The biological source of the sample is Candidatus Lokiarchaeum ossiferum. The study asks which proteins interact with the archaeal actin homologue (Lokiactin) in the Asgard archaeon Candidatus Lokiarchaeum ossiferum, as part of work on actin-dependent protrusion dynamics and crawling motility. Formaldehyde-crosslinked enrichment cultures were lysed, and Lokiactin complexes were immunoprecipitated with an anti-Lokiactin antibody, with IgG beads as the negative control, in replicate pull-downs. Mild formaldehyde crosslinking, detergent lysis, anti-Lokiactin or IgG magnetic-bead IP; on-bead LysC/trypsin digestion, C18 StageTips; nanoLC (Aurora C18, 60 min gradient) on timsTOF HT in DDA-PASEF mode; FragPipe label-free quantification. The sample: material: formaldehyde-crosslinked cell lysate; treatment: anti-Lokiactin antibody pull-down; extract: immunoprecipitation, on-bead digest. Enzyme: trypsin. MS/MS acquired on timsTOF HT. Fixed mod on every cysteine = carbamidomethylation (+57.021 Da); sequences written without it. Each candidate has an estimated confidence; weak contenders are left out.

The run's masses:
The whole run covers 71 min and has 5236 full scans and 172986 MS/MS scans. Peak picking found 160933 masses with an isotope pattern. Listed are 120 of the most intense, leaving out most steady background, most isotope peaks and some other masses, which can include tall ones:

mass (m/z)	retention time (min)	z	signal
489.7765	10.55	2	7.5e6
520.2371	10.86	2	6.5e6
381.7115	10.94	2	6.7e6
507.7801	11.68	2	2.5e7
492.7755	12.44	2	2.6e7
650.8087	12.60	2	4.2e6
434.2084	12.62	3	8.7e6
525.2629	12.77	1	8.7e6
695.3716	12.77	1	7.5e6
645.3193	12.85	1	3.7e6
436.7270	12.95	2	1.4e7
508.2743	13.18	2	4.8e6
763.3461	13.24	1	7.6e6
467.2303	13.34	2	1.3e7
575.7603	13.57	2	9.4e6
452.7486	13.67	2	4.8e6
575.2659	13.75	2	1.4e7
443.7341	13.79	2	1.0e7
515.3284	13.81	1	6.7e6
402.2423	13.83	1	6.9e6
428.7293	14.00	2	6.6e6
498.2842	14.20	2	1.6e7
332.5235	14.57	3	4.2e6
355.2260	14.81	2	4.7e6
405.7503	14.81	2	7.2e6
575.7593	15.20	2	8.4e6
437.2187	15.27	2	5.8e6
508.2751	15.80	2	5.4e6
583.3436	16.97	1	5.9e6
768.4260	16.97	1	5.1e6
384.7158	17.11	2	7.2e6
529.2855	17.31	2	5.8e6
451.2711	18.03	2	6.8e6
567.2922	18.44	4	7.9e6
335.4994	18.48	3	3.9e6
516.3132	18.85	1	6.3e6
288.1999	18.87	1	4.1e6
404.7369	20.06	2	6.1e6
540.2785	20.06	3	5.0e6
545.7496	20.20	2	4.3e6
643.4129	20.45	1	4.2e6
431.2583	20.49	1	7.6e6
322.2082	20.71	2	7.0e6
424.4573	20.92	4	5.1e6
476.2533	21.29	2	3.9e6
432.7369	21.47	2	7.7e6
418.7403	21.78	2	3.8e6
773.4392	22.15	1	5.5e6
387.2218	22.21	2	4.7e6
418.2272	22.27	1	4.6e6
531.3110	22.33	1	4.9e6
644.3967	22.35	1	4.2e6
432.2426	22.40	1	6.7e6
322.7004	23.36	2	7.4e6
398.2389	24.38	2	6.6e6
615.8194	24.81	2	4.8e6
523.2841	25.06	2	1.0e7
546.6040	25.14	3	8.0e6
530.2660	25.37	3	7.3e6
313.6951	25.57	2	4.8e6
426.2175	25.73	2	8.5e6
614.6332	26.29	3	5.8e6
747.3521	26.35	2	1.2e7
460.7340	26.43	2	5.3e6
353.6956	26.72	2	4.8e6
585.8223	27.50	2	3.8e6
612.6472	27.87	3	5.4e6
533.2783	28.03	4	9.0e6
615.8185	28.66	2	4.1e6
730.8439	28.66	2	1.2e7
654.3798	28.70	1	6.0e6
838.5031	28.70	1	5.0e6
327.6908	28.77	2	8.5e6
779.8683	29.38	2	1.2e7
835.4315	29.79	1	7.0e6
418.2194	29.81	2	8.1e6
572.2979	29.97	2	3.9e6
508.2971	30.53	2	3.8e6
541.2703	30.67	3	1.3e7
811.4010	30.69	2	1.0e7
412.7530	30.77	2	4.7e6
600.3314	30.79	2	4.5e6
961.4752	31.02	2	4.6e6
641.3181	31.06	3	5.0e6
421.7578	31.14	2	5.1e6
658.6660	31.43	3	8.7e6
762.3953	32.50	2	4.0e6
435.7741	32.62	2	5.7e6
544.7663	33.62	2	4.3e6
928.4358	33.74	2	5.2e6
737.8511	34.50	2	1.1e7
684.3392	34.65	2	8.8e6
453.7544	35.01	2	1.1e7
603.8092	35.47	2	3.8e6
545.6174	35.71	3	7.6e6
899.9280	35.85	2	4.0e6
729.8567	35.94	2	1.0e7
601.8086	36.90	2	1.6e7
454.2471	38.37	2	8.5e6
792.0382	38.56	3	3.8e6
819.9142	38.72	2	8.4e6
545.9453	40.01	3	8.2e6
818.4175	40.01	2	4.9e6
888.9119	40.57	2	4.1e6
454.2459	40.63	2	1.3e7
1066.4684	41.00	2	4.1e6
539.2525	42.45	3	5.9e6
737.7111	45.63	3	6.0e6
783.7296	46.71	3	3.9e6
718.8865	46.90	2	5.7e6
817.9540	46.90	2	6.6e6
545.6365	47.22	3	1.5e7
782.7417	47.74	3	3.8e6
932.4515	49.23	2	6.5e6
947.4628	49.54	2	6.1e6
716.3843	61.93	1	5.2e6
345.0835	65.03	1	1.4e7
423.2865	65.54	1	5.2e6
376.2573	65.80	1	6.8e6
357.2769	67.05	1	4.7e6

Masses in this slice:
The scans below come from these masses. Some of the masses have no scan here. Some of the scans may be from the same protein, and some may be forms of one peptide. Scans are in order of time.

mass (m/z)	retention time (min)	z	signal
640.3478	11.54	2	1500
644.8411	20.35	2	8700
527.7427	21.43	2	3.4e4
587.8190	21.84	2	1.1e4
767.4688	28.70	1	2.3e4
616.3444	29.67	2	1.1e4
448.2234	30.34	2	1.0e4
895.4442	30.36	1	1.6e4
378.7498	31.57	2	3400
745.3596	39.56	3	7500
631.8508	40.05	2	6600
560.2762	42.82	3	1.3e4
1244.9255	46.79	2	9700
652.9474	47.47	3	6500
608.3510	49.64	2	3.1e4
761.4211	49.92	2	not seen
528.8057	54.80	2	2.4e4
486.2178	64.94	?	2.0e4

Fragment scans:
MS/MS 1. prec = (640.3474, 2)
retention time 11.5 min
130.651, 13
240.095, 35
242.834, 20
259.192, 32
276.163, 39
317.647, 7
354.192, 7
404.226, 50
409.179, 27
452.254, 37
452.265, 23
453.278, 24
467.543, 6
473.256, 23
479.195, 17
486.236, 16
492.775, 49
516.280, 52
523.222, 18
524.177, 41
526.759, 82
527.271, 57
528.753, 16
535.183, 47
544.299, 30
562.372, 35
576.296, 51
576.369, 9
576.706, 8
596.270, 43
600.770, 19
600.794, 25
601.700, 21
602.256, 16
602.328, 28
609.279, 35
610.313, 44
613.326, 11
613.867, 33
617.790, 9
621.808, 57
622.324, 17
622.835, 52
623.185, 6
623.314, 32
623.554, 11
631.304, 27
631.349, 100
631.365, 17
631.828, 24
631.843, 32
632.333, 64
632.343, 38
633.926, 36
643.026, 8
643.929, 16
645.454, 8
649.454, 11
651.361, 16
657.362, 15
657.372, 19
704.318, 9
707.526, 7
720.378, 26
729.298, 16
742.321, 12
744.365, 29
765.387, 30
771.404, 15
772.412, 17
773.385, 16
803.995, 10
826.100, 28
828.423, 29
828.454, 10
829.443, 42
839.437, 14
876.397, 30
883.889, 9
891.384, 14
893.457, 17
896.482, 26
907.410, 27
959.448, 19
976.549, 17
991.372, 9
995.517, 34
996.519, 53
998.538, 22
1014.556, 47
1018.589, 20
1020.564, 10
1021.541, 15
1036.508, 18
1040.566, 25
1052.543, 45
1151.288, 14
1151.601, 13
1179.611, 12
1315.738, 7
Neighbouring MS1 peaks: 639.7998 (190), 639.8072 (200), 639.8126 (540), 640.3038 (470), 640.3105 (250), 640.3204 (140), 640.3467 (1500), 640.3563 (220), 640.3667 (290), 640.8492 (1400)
Candidates, best first:
#1 KVSHGNPGVGATR	very strong
Marked peaks: 276.16 y2+, 404.23 y4+, 452.27 b4+, 526.76 y11++, 576.30 y12++, 623.31 b6+, 631.35 precursor-H2O++, 631.83 precursor-NH3++, 657.37 y7+, 720.38 b7+, 771.40 y8+, 828.42 y9+, 1052.54 y11+, 1151.60 y12+

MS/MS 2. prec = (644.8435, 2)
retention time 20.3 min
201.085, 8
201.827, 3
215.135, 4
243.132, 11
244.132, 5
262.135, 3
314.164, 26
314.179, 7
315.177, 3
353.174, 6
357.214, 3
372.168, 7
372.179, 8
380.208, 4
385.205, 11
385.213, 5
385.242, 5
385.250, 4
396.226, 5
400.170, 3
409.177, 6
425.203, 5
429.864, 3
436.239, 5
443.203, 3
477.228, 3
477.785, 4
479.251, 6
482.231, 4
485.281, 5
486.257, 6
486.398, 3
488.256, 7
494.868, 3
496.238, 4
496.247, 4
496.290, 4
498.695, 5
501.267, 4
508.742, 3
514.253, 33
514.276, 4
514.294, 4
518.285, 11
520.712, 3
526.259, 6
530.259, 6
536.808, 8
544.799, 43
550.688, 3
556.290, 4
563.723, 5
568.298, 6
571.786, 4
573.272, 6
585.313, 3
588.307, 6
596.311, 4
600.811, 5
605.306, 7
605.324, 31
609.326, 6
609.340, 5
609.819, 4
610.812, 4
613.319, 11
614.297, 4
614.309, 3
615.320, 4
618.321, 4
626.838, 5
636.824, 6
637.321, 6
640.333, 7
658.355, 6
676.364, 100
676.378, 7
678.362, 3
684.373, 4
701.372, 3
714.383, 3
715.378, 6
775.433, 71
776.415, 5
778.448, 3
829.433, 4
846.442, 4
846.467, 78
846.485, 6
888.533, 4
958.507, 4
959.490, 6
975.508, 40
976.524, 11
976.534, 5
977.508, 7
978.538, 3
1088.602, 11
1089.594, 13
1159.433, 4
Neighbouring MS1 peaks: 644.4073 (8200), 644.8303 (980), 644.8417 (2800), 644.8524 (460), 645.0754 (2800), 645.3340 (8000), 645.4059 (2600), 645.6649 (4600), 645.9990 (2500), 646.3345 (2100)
Candidates, best first:
#1 AELEAVASKQDK	very strong
Marked peaks: 201.09 b2+, 243.13 internal EL, 244.13 y2-H2O+, 262.14 y2+, 372.18 internal ELE, 425.20 b4-H2O+, 479.25 y9-H2O++, 486.26 a5+, 488.26 y9++, 496.24 b5-H2O+, 501.27 y4-NH3+, 514.25 b5+, 514.28 b10++, 518.29 y4+, 544.80 y10++, 571.79 b11++, 588.31 y5-NH3+, 600.81 y11-NH3++, 605.32 y5+, 609.33 y11++, 613.32 b6+, 658.36 y6-H2O+, 676.36 y6+, 775.43 y7+, 829.43 y8-NH3+, 846.47 y8+, 975.51 y9+, 1088.60 y10+

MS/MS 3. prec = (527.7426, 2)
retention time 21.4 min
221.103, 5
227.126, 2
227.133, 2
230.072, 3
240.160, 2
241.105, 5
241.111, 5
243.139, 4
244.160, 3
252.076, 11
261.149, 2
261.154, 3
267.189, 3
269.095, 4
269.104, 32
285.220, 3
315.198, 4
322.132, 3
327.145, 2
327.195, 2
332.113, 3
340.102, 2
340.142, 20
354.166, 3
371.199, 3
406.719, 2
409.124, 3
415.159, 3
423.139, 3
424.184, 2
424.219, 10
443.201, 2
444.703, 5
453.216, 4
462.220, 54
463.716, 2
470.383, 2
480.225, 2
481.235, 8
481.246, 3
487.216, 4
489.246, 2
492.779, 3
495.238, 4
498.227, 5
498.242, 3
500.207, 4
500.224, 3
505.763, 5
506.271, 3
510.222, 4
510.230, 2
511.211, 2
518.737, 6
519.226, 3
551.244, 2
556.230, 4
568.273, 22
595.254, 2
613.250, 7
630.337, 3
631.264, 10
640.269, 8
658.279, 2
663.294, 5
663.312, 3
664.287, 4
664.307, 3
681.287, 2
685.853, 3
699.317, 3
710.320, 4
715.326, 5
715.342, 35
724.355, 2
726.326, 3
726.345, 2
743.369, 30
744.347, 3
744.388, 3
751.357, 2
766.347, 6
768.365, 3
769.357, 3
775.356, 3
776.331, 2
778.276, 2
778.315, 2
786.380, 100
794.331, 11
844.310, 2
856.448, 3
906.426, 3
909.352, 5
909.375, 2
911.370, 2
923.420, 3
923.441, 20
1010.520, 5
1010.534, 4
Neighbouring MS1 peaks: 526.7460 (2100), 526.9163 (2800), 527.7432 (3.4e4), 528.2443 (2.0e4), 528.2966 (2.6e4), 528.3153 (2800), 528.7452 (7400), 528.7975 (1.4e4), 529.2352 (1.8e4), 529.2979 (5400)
Candidates, best first:
#1 MHAFSGYNK	very strong
Marked peaks: 241.11 a2+, 261.15 y2+, 269.10 b2+, 322.13 b3-H2O+, 340.14 b3+, 424.22 y3+, 443.20 internal HAFS, 453.22 y8-H2O++, 462.22 y8++, 481.24 y4+, 487.22 b4+, 518.74 precursor-H2O++, 519.23 precursor-NH3++, 551.24 y5-NH3+, 556.23 b5-H2O+, 568.27 y5+, 613.25 b6-H2O+, 631.26 b6+, 715.34 y6+, 768.37 y7-H2O+, 769.36 y7-NH3+, 776.33 b7-H2O+, 786.38 y7+, 794.33 b7+, 906.43 y8-NH3+, 923.44 y8+

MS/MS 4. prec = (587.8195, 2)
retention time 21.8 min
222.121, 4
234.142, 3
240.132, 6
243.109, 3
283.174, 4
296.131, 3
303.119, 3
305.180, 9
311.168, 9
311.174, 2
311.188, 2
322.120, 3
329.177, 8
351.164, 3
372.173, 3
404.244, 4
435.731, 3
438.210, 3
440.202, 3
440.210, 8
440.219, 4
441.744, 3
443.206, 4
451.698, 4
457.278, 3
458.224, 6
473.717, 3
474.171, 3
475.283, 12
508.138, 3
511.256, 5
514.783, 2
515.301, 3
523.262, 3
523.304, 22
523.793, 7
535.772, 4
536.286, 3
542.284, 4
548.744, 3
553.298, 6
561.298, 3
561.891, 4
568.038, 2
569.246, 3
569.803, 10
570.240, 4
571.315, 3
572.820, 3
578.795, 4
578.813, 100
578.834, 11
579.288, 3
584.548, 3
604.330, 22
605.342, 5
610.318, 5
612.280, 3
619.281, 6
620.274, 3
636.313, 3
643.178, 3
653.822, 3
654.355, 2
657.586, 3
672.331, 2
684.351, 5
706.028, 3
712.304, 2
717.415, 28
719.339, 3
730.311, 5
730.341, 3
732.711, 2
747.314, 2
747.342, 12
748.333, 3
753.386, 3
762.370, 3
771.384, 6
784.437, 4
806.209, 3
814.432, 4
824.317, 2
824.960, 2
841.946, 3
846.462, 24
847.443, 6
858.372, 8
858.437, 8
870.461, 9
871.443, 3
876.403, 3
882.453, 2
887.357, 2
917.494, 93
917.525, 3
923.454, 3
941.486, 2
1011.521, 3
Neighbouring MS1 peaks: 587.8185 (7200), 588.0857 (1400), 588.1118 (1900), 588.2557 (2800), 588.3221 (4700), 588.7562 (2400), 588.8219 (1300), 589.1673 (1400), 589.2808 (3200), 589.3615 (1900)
Candidates, best first:
#1 EKAELEAVASK	very strong
Marked peaks: 234.14 y2+, 240.13 b2-H2O+, 305.18 y3+, 311.17 b3-H2O+, 329.18 b3+, 372.17 internal ELE, 404.24 y4+, 435.73 b8++, 440.21 b4-H2O+, 457.28 y5-H2O+, 458.22 b4+, 475.28 y5+, 514.78 y10-NH3++, 523.30 y10++, 553.30 b5-H2O+, 571.32 b5+, 578.81 precursor-H2O++, 604.33 y6+, 717.42 y7+, 753.39 b7-H2O+, 771.38 b7+, 846.46 y8+, 870.46 b8+, 917.49 y9+, 941.49 b9+

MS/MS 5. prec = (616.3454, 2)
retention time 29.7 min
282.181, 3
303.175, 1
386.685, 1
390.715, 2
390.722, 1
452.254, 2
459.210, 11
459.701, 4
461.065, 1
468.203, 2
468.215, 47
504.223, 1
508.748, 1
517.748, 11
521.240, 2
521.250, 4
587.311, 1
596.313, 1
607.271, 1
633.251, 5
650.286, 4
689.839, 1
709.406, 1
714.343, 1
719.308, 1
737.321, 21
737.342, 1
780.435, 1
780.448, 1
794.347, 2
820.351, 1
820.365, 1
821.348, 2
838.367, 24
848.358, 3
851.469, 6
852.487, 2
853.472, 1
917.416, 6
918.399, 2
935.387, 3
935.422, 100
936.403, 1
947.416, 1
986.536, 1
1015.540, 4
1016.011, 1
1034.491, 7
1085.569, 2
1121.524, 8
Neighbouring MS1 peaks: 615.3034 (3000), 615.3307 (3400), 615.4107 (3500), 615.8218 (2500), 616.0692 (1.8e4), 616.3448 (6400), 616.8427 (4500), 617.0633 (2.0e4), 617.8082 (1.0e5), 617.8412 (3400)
Candidates, best first:
#1 RAPAEAIAAYAK	strong
Marked peaks: 390.72 b8++, 452.25 y4+, 596.31 b6+, 709.41 b7+, 780.44 b8+, 851.47 b9+, 986.54 y10-H2O+, 1085.57 b11+

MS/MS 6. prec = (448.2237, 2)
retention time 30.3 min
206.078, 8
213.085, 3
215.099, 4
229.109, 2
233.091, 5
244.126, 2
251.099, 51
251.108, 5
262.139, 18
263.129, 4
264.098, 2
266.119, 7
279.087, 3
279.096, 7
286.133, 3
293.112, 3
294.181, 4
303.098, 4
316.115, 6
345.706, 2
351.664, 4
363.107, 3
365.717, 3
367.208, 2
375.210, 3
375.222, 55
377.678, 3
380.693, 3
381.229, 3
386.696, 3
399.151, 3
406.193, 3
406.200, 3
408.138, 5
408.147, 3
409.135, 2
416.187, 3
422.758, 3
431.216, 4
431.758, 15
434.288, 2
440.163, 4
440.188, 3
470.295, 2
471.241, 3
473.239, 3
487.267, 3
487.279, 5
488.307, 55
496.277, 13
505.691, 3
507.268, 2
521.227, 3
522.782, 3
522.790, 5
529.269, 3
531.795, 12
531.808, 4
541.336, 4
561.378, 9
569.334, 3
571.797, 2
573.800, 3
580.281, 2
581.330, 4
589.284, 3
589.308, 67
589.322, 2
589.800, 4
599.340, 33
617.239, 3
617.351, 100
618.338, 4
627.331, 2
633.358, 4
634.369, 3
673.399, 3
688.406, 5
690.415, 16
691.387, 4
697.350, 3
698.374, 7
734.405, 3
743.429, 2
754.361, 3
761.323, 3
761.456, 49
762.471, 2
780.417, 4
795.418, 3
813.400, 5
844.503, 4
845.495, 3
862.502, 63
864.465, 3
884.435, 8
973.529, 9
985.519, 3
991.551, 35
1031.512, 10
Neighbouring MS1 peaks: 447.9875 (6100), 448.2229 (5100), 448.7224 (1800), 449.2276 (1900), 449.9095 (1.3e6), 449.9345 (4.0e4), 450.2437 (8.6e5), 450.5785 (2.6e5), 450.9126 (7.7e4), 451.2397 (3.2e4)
Candidates, best first:
#1 DYEIIDK	very strong
Marked peaks: 244.13 y2-H2O+, 251.10 a2+, 262.14 y2+, 279.10 b2+, 375.22 y3+, 406.20 internal YEI, 408.14 b3+, 470.30 y4-H2O+, 471.24 internal EIID, 488.31 y4+, 521.23 b4+, 599.34 y5-H2O+, 617.35 y5+, 780.42 y6+

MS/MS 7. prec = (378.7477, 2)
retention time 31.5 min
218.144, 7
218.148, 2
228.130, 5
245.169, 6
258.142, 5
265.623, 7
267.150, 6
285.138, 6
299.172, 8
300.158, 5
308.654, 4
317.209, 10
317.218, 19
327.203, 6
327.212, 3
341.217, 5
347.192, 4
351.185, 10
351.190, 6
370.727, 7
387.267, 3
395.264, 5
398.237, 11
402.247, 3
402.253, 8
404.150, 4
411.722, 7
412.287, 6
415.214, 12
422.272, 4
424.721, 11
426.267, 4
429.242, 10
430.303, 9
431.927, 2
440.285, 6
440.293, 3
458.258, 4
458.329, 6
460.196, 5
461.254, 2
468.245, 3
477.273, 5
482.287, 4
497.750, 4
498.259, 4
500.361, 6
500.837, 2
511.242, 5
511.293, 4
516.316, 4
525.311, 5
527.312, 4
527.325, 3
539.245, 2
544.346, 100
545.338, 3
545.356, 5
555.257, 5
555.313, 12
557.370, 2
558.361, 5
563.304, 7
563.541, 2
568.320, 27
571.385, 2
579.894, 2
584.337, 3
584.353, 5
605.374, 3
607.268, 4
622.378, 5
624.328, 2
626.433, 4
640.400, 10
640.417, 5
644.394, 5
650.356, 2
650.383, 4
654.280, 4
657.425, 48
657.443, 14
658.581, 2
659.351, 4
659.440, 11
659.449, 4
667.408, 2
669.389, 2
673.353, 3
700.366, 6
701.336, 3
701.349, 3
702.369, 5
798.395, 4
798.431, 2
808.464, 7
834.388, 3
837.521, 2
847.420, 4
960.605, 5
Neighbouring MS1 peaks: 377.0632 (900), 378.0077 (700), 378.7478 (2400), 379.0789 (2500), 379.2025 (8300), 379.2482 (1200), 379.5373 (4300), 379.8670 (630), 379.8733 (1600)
Candidates, best first:
#1 VLNLVAK	strong
Marked peaks: 218.15 y2+, 317.22 y3+, 327.20 b3+, 341.22 internal LNL, 398.24 internal NLVA, 422.27 b4-H2O+, 430.30 y4+, 440.29 b4+, 527.33 y5-NH3+, 544.35 y5+, 640.40 y6-NH3+, 657.43 y6+

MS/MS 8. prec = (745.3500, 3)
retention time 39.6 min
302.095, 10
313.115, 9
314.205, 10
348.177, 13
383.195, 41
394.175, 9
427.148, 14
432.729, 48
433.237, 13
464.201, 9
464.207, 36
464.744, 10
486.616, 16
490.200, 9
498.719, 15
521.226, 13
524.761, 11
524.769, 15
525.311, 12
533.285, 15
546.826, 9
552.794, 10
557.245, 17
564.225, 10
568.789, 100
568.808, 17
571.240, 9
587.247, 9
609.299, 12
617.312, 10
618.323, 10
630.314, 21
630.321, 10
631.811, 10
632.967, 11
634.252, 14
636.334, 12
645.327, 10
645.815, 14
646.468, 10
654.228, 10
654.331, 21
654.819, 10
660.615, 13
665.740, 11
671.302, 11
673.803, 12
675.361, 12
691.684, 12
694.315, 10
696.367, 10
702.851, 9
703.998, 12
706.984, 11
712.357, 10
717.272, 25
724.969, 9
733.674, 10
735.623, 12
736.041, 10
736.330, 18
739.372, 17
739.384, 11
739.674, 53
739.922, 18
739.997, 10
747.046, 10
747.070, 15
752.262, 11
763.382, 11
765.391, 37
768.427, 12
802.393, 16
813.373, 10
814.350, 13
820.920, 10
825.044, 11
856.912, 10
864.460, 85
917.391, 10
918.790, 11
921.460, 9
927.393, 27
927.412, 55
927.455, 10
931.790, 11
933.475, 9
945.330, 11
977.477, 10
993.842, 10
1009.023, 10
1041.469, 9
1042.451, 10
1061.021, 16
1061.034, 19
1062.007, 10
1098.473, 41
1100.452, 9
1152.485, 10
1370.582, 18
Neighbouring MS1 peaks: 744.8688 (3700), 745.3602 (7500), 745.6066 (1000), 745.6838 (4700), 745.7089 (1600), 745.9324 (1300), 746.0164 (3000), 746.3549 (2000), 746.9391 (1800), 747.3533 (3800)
Candidates, best first:
#1 HLESINAVSNAGNPLCYCSK	strong
Marked peaks: 383.20 b7++, 394.18 y3+, 432.73 b8++, 464.21 y7++, 521.23 y8++, 524.76 b10-NH3++, 557.25 y4+, 568.79 b11++, 645.33 b13-H2O++, 645.82 b13-NH3++, 654.33 b13++, 702.85 b14++, 717.27 y5+, 739.67 precursor-NH3+++, 765.39 b7+, 864.46 b8+, 927.41 y7+, 933.48 b9-H2O+, 1041.47 y8+, 1098.47 y9+, 1152.49 y10-NH3+, 1370.58 y12+

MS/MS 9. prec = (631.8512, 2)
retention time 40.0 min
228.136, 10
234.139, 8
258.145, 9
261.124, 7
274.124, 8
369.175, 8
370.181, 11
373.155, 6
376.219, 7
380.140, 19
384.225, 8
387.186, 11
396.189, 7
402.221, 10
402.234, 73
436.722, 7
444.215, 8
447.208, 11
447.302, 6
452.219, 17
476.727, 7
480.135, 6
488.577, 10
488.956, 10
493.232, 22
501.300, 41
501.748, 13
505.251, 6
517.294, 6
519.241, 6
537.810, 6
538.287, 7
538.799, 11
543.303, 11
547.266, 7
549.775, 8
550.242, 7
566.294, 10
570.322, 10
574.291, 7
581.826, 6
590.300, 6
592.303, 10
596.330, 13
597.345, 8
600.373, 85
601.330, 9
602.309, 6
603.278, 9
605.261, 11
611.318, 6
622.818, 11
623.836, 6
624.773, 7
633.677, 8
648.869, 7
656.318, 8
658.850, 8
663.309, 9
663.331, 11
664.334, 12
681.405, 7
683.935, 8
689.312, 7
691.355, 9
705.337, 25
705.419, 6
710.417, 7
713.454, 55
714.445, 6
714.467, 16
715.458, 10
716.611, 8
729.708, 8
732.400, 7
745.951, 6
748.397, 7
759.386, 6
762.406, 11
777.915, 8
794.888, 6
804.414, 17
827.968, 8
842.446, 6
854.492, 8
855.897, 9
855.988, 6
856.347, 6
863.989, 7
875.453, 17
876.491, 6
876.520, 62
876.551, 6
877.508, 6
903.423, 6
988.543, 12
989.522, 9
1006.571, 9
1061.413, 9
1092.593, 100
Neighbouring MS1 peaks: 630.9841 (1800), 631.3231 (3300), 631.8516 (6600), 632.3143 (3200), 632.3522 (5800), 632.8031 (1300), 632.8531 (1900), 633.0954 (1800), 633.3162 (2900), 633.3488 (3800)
Candidates, best first:
#1 AVSEYLVVPASK	very strong
Marked peaks: 258.15 b3+, 369.18 b4-H2O+, 384.23 y4-H2O+, 387.19 b4+, 402.23 y4+, 493.23 internal SEYL, 501.30 y5+, 538.29 y10-NH3++, 550.24 b5+, 596.33 y11++, 600.37 y6+, 663.33 b6+, 713.45 y7+, 762.41 b7+, 876.52 y8+, 988.54 y9-NH3+, 1092.59 y10+

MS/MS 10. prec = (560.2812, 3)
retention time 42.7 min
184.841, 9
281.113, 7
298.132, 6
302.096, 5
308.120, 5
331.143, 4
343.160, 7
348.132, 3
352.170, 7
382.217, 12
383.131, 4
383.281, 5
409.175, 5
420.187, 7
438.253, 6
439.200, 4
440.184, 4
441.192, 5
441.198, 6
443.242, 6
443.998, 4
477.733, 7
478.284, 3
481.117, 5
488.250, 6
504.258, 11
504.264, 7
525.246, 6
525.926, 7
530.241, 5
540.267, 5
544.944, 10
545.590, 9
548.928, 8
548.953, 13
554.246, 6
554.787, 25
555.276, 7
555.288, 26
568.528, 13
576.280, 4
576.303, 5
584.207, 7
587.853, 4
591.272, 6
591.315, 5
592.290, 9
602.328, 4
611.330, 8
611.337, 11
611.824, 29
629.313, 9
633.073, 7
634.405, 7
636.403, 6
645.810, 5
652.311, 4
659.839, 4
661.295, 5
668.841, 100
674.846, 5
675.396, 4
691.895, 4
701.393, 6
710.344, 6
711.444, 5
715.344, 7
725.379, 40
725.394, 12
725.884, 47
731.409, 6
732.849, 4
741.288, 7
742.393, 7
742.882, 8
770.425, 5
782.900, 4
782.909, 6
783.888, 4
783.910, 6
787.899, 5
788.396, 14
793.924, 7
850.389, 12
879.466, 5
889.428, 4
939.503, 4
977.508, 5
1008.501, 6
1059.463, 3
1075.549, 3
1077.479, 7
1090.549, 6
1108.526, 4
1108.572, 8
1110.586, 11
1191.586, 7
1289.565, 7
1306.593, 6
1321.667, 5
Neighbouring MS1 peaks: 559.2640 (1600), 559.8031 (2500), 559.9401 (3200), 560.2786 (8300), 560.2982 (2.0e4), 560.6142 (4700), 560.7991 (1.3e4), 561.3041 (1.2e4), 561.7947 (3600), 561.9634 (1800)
Candidates, best first:
#1 NDLDLTEDERFAIK	very strong
Marked peaks: 343.16 b3+, 440.18 b4-H2O+, 504.26 internal ERFA, 504.26 y8++, 554.25 b5-NH3+, 554.79 y9++, 555.29 y9++ iso1, 602.33 y10-H2O++, 611.33 y10++, 634.41 y5+, 659.84 y11-H2O++, 668.84 y11++, 725.38 y12++, 725.88 y12++ iso1, 782.90 y13++, 1090.55 y9-H2O+, 1108.57 y9+

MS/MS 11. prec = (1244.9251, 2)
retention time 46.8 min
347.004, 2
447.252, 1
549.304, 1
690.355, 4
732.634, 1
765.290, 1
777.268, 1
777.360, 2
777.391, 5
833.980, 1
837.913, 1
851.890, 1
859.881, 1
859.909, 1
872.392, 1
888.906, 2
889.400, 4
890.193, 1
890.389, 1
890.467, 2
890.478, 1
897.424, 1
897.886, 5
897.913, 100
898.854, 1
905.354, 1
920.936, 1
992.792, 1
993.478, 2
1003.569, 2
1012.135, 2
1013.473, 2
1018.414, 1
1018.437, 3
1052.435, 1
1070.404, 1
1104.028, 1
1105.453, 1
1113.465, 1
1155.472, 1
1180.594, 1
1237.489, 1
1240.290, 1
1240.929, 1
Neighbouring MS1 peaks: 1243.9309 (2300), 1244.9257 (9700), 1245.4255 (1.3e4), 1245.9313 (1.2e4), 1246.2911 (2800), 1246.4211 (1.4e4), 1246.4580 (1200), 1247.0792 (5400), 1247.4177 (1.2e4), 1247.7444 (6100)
Candidates, best first: unidentified

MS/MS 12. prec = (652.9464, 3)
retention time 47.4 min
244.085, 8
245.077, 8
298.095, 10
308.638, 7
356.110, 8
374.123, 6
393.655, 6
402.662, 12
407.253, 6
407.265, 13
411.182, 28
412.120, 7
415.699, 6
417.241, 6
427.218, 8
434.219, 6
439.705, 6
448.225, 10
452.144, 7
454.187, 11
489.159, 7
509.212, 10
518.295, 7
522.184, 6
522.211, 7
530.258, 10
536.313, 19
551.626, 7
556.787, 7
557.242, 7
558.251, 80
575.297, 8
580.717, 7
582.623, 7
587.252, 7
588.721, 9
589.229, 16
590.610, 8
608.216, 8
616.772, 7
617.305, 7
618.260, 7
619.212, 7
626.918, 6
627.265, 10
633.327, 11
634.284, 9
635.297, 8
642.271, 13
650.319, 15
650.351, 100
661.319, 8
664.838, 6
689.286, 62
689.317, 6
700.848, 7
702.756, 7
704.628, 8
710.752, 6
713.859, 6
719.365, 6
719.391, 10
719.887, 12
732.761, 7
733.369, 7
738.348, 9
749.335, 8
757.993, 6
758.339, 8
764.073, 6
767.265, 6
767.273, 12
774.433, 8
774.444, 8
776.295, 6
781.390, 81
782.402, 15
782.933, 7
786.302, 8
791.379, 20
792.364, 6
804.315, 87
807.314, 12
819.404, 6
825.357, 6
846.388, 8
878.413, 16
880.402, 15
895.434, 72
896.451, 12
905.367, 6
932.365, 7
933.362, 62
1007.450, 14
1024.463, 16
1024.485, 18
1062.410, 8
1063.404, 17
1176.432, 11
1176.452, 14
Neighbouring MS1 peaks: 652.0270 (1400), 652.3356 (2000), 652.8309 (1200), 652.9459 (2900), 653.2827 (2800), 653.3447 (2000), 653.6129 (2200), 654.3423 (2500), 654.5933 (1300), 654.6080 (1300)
Candidates, best first:
#1 CHIFMDEENMNEFIK	very strong
Marked peaks: 245.08 internal DE, 298.10 b2+, 393.66 b6-H2O++, 402.66 b6++, 407.27 y3+, 411.18 b3+, 439.71 y7-NH3++, 448.23 y7++, 518.30 y4-H2O+, 530.26 a4+, 536.31 y4+, 558.25 b4+, 588.72 b9++, 633.33 y5-NH3+, 650.35 y5+, 689.29 b5+, 702.76 b11-NH3++, 767.27 b12-NH3++, 781.39 y6+, 786.30 b6-H2O+, 804.32 b6+, 878.41 y7-NH3+, 895.43 y7+, 905.37 a7+, 933.36 b7+, 1007.45 y8-NH3+, 1024.49 y8+, 1062.41 b8+, 1176.45 b9+

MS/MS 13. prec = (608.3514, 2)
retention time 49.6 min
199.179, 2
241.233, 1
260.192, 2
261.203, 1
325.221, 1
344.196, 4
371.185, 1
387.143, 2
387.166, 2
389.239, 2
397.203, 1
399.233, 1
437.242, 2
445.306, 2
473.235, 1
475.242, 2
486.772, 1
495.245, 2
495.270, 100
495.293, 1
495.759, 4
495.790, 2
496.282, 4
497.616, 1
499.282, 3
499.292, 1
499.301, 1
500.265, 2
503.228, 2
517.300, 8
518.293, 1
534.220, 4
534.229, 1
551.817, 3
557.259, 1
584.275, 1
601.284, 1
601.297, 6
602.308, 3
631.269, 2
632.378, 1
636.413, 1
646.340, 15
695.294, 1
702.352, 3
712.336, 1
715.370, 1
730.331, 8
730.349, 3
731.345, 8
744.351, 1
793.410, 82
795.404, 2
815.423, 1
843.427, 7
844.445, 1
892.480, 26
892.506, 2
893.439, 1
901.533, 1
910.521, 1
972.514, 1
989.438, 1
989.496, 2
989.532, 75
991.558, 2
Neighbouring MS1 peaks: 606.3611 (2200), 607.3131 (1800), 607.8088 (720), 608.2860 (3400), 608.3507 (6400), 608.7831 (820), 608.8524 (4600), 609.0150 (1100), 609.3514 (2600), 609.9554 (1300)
Candidates, best first:
#1 LIPVFEQELK	very strong
Marked peaks: 199.18 a2+, 344.20 internal PVF, 389.24 y3+, 397.20 y6++, 495.27 y8++, 499.29 y4-H2O+, 500.27 y4-NH3+, 517.30 y4+, 534.22 internal FEQE, 551.82 y9++, 601.30 internal PVFEQ, 646.34 y5+, 793.41 y6+, 892.48 y7+, 972.51 y8-NH3+, 989.53 y8+

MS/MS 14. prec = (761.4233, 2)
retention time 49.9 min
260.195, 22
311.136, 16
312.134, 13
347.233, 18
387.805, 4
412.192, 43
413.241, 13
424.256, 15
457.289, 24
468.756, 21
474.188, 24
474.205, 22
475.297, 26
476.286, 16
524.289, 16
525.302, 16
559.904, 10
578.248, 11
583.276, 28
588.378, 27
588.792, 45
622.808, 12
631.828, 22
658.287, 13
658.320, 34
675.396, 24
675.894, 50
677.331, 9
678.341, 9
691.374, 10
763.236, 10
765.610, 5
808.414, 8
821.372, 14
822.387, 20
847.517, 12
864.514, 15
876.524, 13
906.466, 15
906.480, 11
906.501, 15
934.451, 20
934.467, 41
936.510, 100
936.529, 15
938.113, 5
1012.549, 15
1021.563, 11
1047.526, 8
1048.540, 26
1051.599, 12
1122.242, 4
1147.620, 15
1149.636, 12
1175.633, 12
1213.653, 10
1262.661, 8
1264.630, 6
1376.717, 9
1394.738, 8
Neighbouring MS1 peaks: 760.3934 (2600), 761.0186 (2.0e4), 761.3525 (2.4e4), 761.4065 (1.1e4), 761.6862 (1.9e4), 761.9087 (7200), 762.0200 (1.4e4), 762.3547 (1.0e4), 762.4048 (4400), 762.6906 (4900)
Candidates, best first:
#1 GDRLSEYIIQSLK	very strong
Marked peaks: 260.20 y2+, 312.13 b3-NH3+, 347.23 y3+, 424.26 y7-NH3++, 457.29 y4-H2O+, 475.30 y4+, 524.29 b9++, 588.38 y5+, 622.81 b11-H2O++, 631.83 b11++, 658.32 b6+, 675.40 y11++, 821.37 b7+, 864.51 y7+, 934.47 b8+, 1147.62 a10+, 1175.63 b10+, 1262.66 b11+

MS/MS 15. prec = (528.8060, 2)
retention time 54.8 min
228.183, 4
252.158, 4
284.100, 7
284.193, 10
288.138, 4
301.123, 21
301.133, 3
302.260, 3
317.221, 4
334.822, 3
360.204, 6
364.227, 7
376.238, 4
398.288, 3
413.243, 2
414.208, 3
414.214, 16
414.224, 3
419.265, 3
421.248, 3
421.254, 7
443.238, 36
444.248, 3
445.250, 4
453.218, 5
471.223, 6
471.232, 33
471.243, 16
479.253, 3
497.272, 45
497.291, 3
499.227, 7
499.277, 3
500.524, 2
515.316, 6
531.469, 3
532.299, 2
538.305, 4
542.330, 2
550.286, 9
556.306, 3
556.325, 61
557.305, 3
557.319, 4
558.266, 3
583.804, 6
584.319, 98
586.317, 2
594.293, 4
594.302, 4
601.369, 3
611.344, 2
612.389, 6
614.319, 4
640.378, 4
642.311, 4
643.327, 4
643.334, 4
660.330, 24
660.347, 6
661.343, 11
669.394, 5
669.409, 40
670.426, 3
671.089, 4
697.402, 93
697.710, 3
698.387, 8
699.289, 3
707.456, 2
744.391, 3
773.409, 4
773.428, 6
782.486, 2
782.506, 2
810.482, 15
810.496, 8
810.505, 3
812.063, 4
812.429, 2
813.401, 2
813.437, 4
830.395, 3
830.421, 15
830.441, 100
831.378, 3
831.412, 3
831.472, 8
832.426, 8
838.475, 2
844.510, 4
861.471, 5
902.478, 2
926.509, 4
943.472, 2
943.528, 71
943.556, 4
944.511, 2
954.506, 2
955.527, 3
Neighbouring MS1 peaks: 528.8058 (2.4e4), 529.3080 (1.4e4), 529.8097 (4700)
Candidates, best first:
#1 ILGLYHLID	very strong
Marked peaks: 284.19 b3+, 414.21 internal LYH, 471.23 internal GLYH, 479.25 y4-H2O+, 497.27 y4+, 542.33 b5-H2O+, 660.33 y5+, 669.41 a6+, 697.40 b6+, 773.43 y6+, 782.49 a7+, 810.48 b7+, 812.43 y7-H2O+, 830.44 y7+, 943.53 y8+

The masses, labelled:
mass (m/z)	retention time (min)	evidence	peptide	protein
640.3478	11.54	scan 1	KVSHGNPGVGATR	rps19p
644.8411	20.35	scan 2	AELEAVASKQDK	Uncharacterized protein (A0ABY6HXX8)
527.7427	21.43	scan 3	MHAFSGYNK	Uncharacterized protein (A0ABY6HXX8)
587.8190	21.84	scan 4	EKAELEAVASK	Uncharacterized protein (A0ABY6HXX8)
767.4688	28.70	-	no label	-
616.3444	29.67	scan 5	RAPAEAIAAYAK	Uncharacterized protein (A0ABY6HYV5)
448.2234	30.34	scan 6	DYEIIDK	Uncharacterized protein (A0ABY6HXX8)
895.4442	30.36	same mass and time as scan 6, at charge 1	DYEIIDK	Uncharacterized protein (A0ABY6HXX8)
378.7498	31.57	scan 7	VLNLVAK	CheW-like domain-containing protein (A0ABY6HMF5)
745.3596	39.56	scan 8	HLESINAVSNAGNPLCYCSK	Uncharacterized protein (A0ABY6HYV5)
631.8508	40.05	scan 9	AVSEYLVVPASK	NADH-quinone oxidoreductase subunit NuoE (A0ABY6HPU9)
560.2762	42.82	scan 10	NDLDLTEDERFAIK	Uncharacterized protein (A0ABY6HXX8)
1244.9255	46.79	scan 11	no label	-
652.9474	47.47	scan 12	CHIFMDEENMNEFIK	Uncharacterized protein (A0ABY6HXX8)
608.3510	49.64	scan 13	LIPVFEQELK	NADH-quinone oxidoreductase subunit NuoE (A0ABY6HPU9)
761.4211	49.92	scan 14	GDRLSEYIIQSLK	Uncharacterized protein (A0ABY6HXX8)
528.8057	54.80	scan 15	ILGLYHLID	Uncharacterized protein (A0ABY6HXX8)
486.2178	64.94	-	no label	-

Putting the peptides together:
- Scans 2, 3, 4, 6, 10, 12, 14 and 15: 8 peptides of Uncharacterized protein (NEF87_004662, A0ABY6HXX8). These scans cover residues 210-223, 284-305, 332-338, 345-359, 400-413 and 423-431 of its 431 residues.
- Scans 5 and 8: 2 peptides of Uncharacterized protein (NEF87_003782, A0ABY6HYV5). These scans cover residues 19-38 and 255-266 of its 284 residues.
- Scans 9 and 13: 2 peptides of NADH-quinone oxidoreductase subunit NuoE (NEF87_001207, A0ABY6HPU9). These scans cover residues 44-55 and 92-101 of its 153 residues.